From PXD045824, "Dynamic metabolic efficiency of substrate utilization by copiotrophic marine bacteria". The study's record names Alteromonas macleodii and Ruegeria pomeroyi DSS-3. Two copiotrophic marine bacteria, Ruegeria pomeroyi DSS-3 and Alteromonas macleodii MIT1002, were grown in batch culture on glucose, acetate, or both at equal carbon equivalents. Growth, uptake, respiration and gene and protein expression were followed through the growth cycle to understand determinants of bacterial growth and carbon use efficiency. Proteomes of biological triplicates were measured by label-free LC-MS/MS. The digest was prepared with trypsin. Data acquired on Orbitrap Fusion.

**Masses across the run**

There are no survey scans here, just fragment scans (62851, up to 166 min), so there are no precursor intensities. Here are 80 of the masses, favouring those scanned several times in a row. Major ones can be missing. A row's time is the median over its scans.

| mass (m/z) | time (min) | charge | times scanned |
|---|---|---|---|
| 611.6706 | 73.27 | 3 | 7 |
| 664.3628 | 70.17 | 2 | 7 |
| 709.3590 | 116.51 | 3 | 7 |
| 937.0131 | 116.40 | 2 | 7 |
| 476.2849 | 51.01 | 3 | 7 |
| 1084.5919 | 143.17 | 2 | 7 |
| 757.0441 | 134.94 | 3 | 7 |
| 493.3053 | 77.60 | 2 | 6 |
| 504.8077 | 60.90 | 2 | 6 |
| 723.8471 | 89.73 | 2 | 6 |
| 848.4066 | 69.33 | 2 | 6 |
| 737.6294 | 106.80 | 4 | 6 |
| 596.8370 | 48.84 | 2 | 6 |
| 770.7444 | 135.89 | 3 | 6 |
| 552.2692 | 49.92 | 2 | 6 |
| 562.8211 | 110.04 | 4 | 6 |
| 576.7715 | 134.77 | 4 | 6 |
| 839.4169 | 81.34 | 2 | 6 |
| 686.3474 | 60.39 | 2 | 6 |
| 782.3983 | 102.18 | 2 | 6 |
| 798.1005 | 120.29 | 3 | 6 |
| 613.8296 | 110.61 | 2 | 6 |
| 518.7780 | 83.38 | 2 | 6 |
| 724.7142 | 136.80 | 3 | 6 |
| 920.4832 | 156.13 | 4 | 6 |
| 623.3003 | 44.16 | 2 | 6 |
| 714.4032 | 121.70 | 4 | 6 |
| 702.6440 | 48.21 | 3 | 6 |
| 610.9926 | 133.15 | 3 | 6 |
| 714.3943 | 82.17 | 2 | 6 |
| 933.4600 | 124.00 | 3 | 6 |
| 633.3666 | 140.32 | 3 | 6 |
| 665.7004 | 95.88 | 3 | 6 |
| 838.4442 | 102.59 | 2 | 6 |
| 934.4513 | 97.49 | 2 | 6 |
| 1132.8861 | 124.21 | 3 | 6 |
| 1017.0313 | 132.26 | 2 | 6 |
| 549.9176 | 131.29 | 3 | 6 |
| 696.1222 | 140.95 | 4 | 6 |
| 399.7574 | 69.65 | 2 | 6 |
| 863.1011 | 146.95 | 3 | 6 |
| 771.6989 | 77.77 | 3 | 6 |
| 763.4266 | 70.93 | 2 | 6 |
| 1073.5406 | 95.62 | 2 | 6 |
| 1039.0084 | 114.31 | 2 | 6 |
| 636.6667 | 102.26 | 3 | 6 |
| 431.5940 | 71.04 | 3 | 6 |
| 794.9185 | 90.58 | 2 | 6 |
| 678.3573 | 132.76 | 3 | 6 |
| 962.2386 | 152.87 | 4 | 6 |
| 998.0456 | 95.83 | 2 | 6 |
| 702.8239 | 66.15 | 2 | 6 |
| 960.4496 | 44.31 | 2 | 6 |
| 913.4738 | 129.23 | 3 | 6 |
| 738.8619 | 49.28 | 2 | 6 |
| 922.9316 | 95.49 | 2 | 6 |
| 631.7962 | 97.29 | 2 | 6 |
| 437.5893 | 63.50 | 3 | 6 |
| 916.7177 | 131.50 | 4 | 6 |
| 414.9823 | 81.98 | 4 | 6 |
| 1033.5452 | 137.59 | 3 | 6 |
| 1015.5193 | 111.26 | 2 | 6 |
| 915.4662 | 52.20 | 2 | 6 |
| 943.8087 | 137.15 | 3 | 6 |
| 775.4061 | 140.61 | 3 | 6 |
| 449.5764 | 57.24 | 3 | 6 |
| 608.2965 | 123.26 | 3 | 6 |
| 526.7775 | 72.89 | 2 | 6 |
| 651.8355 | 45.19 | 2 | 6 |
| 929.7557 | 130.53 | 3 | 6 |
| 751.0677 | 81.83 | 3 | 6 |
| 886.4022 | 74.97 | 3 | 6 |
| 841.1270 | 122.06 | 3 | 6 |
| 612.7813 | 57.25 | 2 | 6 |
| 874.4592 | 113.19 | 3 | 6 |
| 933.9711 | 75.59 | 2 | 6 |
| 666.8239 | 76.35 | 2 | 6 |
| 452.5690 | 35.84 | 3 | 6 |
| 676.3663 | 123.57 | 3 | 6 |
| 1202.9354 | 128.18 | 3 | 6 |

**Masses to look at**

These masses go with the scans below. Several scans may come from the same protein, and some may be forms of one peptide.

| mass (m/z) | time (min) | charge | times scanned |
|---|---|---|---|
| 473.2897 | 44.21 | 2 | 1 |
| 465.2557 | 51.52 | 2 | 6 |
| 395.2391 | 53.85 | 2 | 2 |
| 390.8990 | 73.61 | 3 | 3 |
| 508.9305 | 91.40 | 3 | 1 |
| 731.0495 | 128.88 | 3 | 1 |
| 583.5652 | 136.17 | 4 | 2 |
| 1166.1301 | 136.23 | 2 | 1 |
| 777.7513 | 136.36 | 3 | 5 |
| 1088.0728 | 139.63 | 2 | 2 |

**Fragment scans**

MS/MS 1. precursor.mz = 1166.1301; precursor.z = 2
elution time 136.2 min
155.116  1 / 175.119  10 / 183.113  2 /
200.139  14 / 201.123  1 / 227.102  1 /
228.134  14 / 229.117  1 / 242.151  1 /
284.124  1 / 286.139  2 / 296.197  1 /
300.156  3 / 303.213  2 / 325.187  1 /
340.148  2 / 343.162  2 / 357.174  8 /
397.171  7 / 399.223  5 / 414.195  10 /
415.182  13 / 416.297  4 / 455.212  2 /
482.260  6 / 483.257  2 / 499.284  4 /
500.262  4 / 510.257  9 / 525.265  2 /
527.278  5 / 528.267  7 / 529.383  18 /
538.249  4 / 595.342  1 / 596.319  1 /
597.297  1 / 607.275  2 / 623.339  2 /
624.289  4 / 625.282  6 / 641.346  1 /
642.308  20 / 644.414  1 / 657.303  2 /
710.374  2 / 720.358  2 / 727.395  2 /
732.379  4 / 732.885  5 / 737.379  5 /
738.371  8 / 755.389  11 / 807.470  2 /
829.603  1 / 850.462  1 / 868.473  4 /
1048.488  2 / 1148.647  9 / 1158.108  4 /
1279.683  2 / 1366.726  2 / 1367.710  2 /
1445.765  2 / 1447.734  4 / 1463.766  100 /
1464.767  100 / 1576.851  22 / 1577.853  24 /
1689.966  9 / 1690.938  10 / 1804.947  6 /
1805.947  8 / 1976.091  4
Likeliest peptide: NIEGLDILPSMGANVYDILKR
Match confidence: strong
Protein: Large ribosomal subunit protein uL4 (rplD, Q5LLU7)
Ion assignments:
  1464.767 y13 M+1
  1463.766 y13
  1577.853 y14 M+1
  1576.851 y14
  642.308 b6
  529.383 y4
  228.134 b2
  200.139 a2
  415.182 int. EGLD
  755.389 b7
  414.195 b4
  175.119 y1
  1689.966 y15
  1148.647 y10
  510.257 b5-NH3
  1805.947 y16 M+1
  357.174 b3
  738.371 b7-NH3
  397.171 b4-NH3
  1804.947 y16
  625.282 b6-NH3
  737.379 b7-H2O
  399.223 int. GLDI
  732.885 y13²⁺ M+1
  527.278 b5
  499.284 a5
  624.289 b6-H2O
  868.473 b8
  416.297 y3
  732.379 y13²⁺
  300.156 int. IEG
  727.395 a7
  1279.683 y11
  286.139 int. GLD
  1366.726 y12
  340.148 b3-NH3
  1445.765 y13-H2O
  807.470 y6
  303.213 y2
  850.462 b8-H2O
  201.123 int. LD-CO
  644.414 y5
  229.117 int. LD

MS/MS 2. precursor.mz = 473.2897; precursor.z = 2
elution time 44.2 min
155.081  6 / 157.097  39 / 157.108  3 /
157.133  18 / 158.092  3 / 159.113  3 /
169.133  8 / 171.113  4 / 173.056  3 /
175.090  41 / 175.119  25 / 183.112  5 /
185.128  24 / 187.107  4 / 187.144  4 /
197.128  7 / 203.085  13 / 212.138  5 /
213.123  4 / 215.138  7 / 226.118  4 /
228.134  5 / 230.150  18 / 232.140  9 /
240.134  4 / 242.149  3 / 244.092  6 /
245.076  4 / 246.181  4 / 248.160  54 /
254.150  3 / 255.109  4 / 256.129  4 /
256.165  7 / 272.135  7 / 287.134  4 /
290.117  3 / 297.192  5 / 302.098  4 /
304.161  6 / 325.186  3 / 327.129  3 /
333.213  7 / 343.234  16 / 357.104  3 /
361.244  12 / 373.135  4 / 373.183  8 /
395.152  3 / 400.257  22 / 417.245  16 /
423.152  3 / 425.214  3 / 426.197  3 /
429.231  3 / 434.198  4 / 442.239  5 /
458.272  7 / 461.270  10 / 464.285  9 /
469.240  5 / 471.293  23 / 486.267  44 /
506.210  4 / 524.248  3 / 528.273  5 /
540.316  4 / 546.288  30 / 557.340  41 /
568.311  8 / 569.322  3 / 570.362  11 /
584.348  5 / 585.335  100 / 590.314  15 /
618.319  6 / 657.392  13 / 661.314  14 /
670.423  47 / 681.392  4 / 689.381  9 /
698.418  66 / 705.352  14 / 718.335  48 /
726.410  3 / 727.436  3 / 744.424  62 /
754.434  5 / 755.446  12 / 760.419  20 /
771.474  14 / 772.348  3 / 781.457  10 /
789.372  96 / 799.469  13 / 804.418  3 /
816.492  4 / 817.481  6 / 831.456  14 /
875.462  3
Likeliest peptide: RDTLVLTK
Match confidence: very strong
Protein: Large ribosomal subunit protein uL4 (rplD, Q5LLU7)
Ion assignments:
  585.335 b5
  698.418 b6
  248.160 y2
  670.423 a6
  486.267 b4
  557.340 a5
  230.150 y2-H2O
  343.234 y3-H2O
  771.474 a7
  799.469 b7
  361.244 y3
  781.457 b7-H2O
  464.285 precursor-H2O²⁺
  568.311 b5-NH3
  373.183 b3
  458.272 a4
  272.135 b2
  469.240 b4-NH3
  255.109 b2-NH3
  681.392 b6-NH3
  429.231 int. DTLV
Looks chimeric with: GVAGDELER, charge 2, m/z 473.24; its peaks: b2 157.097, y1 175.119, b3 228.134, y2 304.161, y3 417.245, y4 546.288, y5 661.314, y6 718.335, y7 789.372

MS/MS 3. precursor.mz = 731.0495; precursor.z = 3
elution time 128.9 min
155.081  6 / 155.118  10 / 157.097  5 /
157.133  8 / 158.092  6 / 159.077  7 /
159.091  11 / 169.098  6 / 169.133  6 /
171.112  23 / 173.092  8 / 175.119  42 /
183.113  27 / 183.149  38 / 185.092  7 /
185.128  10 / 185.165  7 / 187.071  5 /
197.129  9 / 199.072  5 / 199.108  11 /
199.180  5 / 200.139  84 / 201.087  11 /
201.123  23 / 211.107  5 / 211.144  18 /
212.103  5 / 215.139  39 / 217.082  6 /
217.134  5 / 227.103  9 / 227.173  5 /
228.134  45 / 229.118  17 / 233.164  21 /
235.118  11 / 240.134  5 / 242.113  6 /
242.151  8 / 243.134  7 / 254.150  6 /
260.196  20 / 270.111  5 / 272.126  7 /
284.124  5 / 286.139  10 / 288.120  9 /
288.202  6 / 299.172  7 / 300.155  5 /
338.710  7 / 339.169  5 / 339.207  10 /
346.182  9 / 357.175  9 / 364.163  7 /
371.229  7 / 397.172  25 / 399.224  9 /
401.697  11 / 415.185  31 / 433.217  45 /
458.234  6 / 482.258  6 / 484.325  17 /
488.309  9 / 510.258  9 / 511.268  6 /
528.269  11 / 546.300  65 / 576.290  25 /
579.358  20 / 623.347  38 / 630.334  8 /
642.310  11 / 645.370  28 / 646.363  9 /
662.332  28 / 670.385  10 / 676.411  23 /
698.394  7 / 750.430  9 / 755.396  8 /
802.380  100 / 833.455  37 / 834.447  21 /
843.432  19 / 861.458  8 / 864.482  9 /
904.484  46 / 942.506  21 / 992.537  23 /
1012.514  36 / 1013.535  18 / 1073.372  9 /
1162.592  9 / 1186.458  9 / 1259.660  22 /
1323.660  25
Compared with scan 1, the neutral mass is about 140.12 Da lighter. Recurring here: that scan's b2, b3, b6 and b7. Moved by the same mass, divided by the ion's charge: that scan's y13 to 1323.660 (y12 here), y13²⁺ to 662.332 (y12²⁺ here).
Likeliest peptide: NIEGLDILPSM[+15.9949]GANVYDILK
Match confidence: very strong
Protein: Large ribosomal subunit protein uL4 (rplD, Q5LLU7)
Ion assignments:
  200.139 a2
  228.134 b2
  415.185 int. EGLD
  662.332 y12²⁺
  1323.660 y12
  397.172 b4-NH3
  992.537 y9
  1259.660 y12-CH4SO
  260.196 y2
  642.310 b6
  286.139 int. GLD
  488.309 y4
  750.430 y6
  357.175 b3
  864.482 y7
  510.258 b5-NH3
  399.224 int. GLDI
  630.334 y12-CH4SO²⁺
  755.396 b7
  339.169 b3-H2O
  300.155 int. IEG
  211.107 b2-NH3

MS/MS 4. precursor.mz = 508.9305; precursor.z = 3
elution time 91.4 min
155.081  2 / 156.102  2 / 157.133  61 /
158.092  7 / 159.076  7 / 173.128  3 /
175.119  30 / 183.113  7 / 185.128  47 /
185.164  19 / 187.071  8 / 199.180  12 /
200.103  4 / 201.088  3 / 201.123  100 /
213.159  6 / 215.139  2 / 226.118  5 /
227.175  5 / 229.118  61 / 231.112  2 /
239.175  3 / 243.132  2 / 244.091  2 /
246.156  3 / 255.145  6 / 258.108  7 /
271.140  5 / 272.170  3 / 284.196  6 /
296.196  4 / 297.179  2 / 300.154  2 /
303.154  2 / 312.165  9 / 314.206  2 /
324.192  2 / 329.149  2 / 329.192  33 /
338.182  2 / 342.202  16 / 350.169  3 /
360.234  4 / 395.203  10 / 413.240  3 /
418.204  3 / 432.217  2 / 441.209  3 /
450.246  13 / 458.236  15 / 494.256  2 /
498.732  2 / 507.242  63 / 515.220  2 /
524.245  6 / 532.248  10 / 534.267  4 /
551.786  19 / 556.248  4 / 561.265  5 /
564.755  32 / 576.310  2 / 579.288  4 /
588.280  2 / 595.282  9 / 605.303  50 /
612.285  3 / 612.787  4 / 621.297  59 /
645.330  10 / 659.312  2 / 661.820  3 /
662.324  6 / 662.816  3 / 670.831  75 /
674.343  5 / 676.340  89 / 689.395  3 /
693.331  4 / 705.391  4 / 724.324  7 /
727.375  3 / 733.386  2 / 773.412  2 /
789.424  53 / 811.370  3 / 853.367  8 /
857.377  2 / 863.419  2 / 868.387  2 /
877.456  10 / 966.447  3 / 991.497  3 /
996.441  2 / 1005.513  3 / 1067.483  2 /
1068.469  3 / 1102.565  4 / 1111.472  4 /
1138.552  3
Likeliest peptide: ALVIDGAAVNEGFAR with a sodium ion in place of a proton (+21.982 Da); the site is not settled
Match confidence: strong
Protein: Large ribosomal subunit protein uL4 (rplD, Q5LLU7)
Ion assignments:
  670.831 y13²⁺
  157.133 a2
  621.297 y12²⁺
  185.128 b2
  564.755 y11²⁺
  175.119 y1
  450.246 y4
  158.092 y1-NH3
  284.196 b3
  662.324 y13-NH3²⁺
  579.288 y5
  1111.472 y11-NH3
  693.331 y6
  612.787 y12-NH3²⁺
  200.103 int. GAA
  705.391 a8
  246.156 y2
  727.375 y14²⁺
  991.497 y10
  350.169 int. VID[+21.9819]
  661.820 y13-H2O²⁺
  733.386 b8
  432.217 y8²⁺

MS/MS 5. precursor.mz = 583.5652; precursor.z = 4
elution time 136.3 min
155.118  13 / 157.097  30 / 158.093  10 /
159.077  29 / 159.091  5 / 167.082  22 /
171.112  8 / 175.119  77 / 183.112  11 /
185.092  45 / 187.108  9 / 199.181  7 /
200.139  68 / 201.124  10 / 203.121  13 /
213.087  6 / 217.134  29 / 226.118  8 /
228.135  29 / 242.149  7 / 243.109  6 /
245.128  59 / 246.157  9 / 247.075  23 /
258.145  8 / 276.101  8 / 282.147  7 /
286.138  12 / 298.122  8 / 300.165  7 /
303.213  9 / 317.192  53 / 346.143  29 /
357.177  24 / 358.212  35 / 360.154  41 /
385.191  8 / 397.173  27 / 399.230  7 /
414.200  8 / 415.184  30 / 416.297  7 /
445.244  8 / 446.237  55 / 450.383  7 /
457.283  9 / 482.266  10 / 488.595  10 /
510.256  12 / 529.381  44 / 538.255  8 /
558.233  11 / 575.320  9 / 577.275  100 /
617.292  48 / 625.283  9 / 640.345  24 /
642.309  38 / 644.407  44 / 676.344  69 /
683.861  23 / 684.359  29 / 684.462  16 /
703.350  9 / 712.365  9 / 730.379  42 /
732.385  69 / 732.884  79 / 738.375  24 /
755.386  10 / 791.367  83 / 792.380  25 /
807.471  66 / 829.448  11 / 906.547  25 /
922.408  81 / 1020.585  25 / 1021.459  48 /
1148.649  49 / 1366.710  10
The same neutral mass as scan 1, in a different charge state and at about the same time. Recurring here: scan 1's y2, y3, y4, y5, y6, y10, y12 and y13²⁺.
Likeliest peptide: NIEGLDILPSMGANVYDILKR
Match confidence: very strong
Protein: Large ribosomal subunit protein uL4 (rplD, Q5LLU7)
Ion assignments:
  732.884 y13²⁺ M+1
  175.119 y1
  732.385 y13²⁺
  200.139 a2
  807.471 y6
  1148.649 y10
  644.407 y5
  529.381 y4
  642.309 b6
  415.184 int. EGLD
  684.359 y12²⁺ M+1
  228.135 b2
  397.173 b4-NH3
  1020.585 y8
  906.547 y7
  640.345 y11²⁺
  738.375 b7-NH3
  357.177 b3
  683.861 y12²⁺
  510.256 b5-NH3
  286.138 int. GLD
  558.233 int. PSMGAN
  1366.710 y12
  488.595 y13³⁺
  158.093 y1-NH3
  755.386 b7
  625.283 b6-NH3
  303.213 y2
  414.200 b4
  276.101 int. SMG
  416.297 y3
  243.109 int. GAN
Looks chimeric with: SAVDPFIVMDVMEAAR, charge 3, m/z 584.29; its peaks: b2 159.077, y2 246.157, b3 258.145, y3 317.192, y4 446.237, y5 577.275, b6 617.292, y6 676.344, b7 730.379, y7 791.367, b8 829.448, y8 922.408

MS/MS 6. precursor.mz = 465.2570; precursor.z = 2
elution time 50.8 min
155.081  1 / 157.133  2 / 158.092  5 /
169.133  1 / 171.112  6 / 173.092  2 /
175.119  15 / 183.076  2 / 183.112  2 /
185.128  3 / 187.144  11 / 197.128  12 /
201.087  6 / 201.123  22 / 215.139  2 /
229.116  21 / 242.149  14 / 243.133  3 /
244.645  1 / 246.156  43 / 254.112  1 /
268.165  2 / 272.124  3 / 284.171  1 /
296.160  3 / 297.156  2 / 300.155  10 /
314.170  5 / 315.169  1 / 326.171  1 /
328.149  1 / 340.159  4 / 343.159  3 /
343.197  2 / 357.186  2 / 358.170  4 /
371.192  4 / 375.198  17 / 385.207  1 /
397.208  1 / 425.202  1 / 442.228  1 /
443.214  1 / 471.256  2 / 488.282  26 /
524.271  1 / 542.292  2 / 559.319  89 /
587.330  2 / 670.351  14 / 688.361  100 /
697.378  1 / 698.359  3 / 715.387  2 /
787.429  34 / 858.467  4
Likeliest peptide: AAVEALEAR
Match confidence: very strong
Protein: Large ribosomal subunit protein uL4 (rplD, Q5LLU7)
Ion assignments:
  688.361 y6
  559.319 y5
  246.156 y2
  787.429 y7
  488.282 y4
  201.123 int. VE-CO
  229.116 int. VE
  375.198 y3
  175.119 y1
  670.351 y6-H2O
  242.149 b3
  300.155 int. AVE
  171.112 int. AV
  201.087 int. EA
  314.170 int. EAL
  158.092 y1-NH3
  371.192 b4
  858.467 y8
  358.170 y3-NH3
  243.133 int. LE
  185.128 int. AL
  296.160 int. EAL-H2O
  471.256 y4-NH3
  343.197 a4
  542.292 y5-NH3
  157.133 int. AL-CO
  215.139 int. LE-CO
  357.186 y3-H2O
  183.076 int. EA-H2O
  173.092 int. EA-CO
  443.214 int. EALE
  385.207 int. ALEA
  244.645 y4²⁺
  442.228 b5

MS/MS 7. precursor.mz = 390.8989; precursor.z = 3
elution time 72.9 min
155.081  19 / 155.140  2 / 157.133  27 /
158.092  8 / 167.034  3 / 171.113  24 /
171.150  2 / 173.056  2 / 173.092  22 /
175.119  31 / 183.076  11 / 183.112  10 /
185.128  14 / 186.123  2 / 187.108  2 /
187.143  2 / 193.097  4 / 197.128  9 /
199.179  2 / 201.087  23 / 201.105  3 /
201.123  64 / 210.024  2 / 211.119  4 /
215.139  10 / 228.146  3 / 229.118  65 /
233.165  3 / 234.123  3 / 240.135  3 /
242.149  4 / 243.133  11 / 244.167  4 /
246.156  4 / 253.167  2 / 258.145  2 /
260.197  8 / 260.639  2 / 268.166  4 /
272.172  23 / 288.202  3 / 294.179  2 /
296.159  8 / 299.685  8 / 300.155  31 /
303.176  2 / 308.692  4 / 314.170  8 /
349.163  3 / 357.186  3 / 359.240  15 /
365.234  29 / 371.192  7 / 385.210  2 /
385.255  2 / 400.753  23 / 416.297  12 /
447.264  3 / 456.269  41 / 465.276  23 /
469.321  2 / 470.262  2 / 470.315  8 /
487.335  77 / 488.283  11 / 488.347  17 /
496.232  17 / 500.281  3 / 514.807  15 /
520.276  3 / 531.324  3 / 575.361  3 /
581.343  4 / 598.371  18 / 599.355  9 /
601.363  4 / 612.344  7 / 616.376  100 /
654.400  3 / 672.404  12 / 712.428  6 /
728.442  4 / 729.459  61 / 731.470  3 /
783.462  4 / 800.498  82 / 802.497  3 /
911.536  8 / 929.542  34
Against scan 6, the neutral mass is about 241.18 Da heavier. Recurring here: that scan's b3 and b4. Moved by the same mass, divided by the ion's charge: scan 6's y1 to 416.297 (y3 here), y2 to 487.335 (y4 here), y3 to 616.376 (y5 here), y4 to 729.459 (y6 here), y4²⁺ to 365.234 (y6²⁺ here).
Likeliest peptide: AAVEALEARLK
Match confidence: very strong
Protein: Large ribosomal subunit protein uL4 (rplD, Q5LLU7)
Ion assignments:
  616.376 y5
  800.498 y7
  487.335 y4
  229.118 int. VE
  201.123 int. VE-CO
  729.459 y6
  456.269 y8-H2O²⁺
  929.542 y8
  300.155 int. AVE
  365.234 y6²⁺
  157.133 int. AL-CO
  171.113 int. AV
  201.087 int. EA
  400.753 y7²⁺
  465.276 y8²⁺
  173.092 int. EA-CO
  598.371 y5-H2O
  514.807 y9²⁺
  185.128 int. AL
  416.297 y3
  243.133 int. LE
  183.076 int. EA-H2O
  215.139 int. LE-CO
  599.355 y5-NH3
  911.536 y8-H2O
  314.170 int. EAL
  260.197 y2
  299.685 y5-H2O²⁺
  296.159 int. EAL-H2O
  371.192 b4
  712.428 y6-NH3
  308.692 y5²⁺
  242.149 b3
  357.186 int. EAR
  228.146 int. AR
  469.321 y4-H2O
  385.210 int. ALEA

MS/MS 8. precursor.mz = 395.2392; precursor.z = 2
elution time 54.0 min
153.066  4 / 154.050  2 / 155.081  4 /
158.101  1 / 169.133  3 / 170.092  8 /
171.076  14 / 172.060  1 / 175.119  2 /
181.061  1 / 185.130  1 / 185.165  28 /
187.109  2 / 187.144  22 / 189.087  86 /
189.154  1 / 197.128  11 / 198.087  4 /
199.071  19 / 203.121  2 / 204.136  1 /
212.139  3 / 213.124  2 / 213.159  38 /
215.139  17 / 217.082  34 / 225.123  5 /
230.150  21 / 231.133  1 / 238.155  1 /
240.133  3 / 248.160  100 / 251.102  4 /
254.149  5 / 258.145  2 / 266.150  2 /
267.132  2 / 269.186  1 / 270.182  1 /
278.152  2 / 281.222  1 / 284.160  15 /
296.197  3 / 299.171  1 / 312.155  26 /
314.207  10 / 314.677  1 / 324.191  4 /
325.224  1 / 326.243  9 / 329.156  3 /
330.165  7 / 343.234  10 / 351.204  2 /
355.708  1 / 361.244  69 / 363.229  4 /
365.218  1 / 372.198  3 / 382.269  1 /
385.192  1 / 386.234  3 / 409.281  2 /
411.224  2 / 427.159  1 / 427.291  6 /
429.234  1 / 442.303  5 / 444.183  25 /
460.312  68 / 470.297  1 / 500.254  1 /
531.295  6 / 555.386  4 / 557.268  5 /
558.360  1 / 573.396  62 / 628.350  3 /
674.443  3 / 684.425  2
Relative to scan 2, the neutral mass is about 156.10 Da lighter. Shared peaks include that scan's y2 and y3. Moved by the same mass: that scan's b3 to 217.082 (b2 here), b4 to 330.165 (b3 here), b5 to 429.234 (b4 here).
Likeliest peptide: DTLVLTK
Match confidence: very strong
Protein: Large ribosomal subunit protein uL4 (rplD, Q5LLU7)
Ion assignments:
  248.160 y2
  189.087 a2
  361.244 y3
  460.312 y4
  573.396 y5
  213.159 int. LV
  217.082 b2
  185.165 int. LV-CO
  312.155 b3-H2O
  187.144 int. TL-CO
  230.150 y2-H2O
  199.071 b2-H2O
  215.139 int. TL
  197.128 int. TL-H2O
  314.207 int. TLV
  343.234 y3-H2O
  326.243 int. LVL
  330.165 b3
  427.291 int. TLVL
  442.303 y4-H2O
  555.386 y5-H2O
  296.197 int. TLV-H2O
  386.234 precursor-H2O²⁺
  674.443 y6
  411.224 b4-H2O
  231.133 y2-NH3
  429.234 b4

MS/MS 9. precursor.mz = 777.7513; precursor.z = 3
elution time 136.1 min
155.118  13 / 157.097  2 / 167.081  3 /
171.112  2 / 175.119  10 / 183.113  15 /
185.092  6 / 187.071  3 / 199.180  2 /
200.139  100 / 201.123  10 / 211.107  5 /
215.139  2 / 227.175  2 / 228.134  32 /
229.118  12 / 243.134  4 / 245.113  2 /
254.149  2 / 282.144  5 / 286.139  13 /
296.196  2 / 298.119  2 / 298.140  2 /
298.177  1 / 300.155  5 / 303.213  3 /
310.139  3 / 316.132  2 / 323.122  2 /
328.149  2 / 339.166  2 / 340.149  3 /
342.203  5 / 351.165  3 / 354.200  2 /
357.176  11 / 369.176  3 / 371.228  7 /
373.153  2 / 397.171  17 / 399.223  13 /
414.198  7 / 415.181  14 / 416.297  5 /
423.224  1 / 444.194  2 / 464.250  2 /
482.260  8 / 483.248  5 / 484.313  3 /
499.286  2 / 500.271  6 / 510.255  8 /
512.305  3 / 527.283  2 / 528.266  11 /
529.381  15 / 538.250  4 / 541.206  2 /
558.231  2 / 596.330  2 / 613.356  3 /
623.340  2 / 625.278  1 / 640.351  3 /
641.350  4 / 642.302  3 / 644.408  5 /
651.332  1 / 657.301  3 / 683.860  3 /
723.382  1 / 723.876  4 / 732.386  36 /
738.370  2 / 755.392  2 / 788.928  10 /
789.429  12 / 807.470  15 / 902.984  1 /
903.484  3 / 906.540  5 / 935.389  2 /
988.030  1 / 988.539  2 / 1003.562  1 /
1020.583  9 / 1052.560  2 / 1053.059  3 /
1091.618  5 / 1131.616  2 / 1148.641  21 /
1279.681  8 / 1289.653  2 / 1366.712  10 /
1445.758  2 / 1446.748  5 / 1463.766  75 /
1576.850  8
Same neutral mass as scan 5, in a different charge state and at about the same time. The peaks in common include that scan's y5, y6, y7, y8, y10, y12, y12²⁺ and y13²⁺.
Likeliest peptide: NIEGLDILPSMGANVYDILKR
Match confidence: very strong
Protein: Large ribosomal subunit protein uL4 (rplD, Q5LLU7)
Ion assignments:
  200.139 a2
  1463.766 y13
  732.386 y13²⁺
  228.134 b2
  1148.641 y10
  397.171 b4-NH3
  529.381 y4
  807.470 y6
  415.181 int. EGLD
  286.139 int. GLD
  399.223 int. GLDI
  229.118 int. LD
  789.429 y14²⁺ M+1
  357.176 b3
  201.123 int. LD-CO
  788.928 y14²⁺
  1366.712 y12
  175.119 y1
  1020.583 y8
  1576.850 y14
  510.255 b5-NH3
  1279.681 y11
  414.198 b4
  185.092 int. PS
  211.107 b2-NH3
  342.203 int. LDI
  282.144 int. IEG-H2O
  1446.748 y13-NH3
  1091.618 y9
  906.540 y7
  644.408 y5
  300.155 int. IEG
  416.297 y3
  243.134 int. IE
  723.876 y13-NH3²⁺
  303.213 y2
  642.302 b6
  340.149 b3-NH3
  167.081 int. PS-H2O
  187.071 int. EG
  683.860 y12²⁺
  903.484 y16²⁺ M+1
  171.112 int. GL
  157.097 int. PS-CO
  444.194 int. PSMGA
  558.231 int. PSMGAN
  199.180 int. IL-CO
  755.392 b7
  1445.758 y13-H2O
  373.153 int. PSMG
  988.539 y18²⁺ M+1
  215.139 int. IE-CO
  316.132 int. PSM
  227.175 int. IL
  1052.560 b10
  499.286 a5
  738.370 b7-NH3
  1131.616 y10-NH3
  527.283 b5
  339.166 b3-H2O
  298.119 int. PSM-H2O
  723.382 y13-H2O²⁺
  298.177 int. LPS
  988.030 y18²⁺
  902.984 y16²⁺
  1003.562 y8-NH3
  625.278 b6-NH3

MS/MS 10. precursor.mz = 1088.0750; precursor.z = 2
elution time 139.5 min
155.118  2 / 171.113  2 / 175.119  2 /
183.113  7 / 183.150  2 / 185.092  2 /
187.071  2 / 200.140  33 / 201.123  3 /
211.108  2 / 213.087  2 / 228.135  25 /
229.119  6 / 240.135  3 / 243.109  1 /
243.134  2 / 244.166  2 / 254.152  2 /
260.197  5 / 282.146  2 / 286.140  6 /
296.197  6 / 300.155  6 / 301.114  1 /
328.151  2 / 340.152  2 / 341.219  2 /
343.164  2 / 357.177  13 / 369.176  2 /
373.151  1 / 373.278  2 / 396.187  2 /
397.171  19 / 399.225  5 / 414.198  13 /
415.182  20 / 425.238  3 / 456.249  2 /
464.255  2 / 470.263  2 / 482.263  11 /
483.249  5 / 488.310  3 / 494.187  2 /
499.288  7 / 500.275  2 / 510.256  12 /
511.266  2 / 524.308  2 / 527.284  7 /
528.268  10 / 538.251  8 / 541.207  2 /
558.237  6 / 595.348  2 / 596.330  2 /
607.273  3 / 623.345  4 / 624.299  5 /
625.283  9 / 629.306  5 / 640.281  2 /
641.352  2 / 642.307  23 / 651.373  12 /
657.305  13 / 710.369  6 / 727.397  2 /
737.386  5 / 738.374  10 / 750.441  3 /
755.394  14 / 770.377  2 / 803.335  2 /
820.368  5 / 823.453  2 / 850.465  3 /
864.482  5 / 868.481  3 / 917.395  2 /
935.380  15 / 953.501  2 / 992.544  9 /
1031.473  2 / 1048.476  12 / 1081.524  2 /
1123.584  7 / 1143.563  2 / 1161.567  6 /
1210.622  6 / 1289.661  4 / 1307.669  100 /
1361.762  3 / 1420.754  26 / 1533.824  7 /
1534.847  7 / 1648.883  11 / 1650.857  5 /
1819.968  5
Compared with scan 3, the neutral mass is about 15.99 Da lighter. Recurring here: that scan's b3, b6, b7, y2, y4, y6, y7 and y9. Shifted by that mass: scan 3's y12 to 1307.669.
Likeliest peptide: NIEGLDILPSMGANVYDILK
Match confidence: very strong
Protein: Large ribosomal subunit protein uL4 (rplD, Q5LLU7)
Ion assignments:
  1307.669 y12
  200.140 a2
  1420.754 y13
  228.135 b2
  642.307 b6
  415.182 int. EGLD
  397.171 b4-NH3
  755.394 b7
  357.177 b3
  414.198 b4
  651.373 y5
  510.256 b5-NH3
  738.374 b7-NH3
  625.283 b6-NH3
  992.544 y9
  1533.824 y14
  527.284 b5
  499.288 a5
  1123.584 y10
  558.237 int. PSMGAN
  229.119 int. LD
  300.155 int. IEG
  286.140 int. GLD
  1210.622 y11
  737.386 b7-H2O
  864.482 y7
  399.225 int. GLDI
  624.299 b6-H2O
  260.197 y2
  1289.661 y12-H2O
  201.123 int. LD-CO
  488.310 y4
  750.441 y6
  868.481 b8
  850.465 b8-H2O
  187.071 int. EG
  243.134 int. IE
  211.108 b2-NH3
  727.397 a7
  171.113 int. GL
  373.278 y3
  185.092 int. PS
  340.152 b3-NH3
  282.146 int. IEG-H2O
  396.187 b4-H2O
  243.109 int. GAN

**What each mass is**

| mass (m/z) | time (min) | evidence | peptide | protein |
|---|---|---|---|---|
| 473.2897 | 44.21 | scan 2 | RDTLVLTK | rplD |
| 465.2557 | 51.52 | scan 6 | AAVEALEAR | rplD |
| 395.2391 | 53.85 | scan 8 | DTLVLTK | rplD |
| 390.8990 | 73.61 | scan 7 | AAVEALEARLK | rplD |
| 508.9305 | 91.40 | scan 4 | ALVIDGAAVNEGFAR and a sodium ion in place of a proton (+21.982 Da), position not fixed by the fragments | rplD |
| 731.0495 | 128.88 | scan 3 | NIEGLDILPSM[+15.9949]GANVYDILK | rplD |
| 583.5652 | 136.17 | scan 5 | NIEGLDILPSMGANVYDILKR | rplD |
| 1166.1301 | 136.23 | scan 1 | NIEGLDILPSMGANVYDILKR | rplD |
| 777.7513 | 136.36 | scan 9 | NIEGLDILPSMGANVYDILKR | rplD |
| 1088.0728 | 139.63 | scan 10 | NIEGLDILPSMGANVYDILK | rplD |

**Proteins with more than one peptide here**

- Scans 1, 2, 3, 4, 5, 6, 7, 8, 9 and 10: 7 peptides of Large ribosomal subunit protein uL4 (rplD, Q5LLU7). These scans cover residues 149-163 and 167-205 of its 205 residues.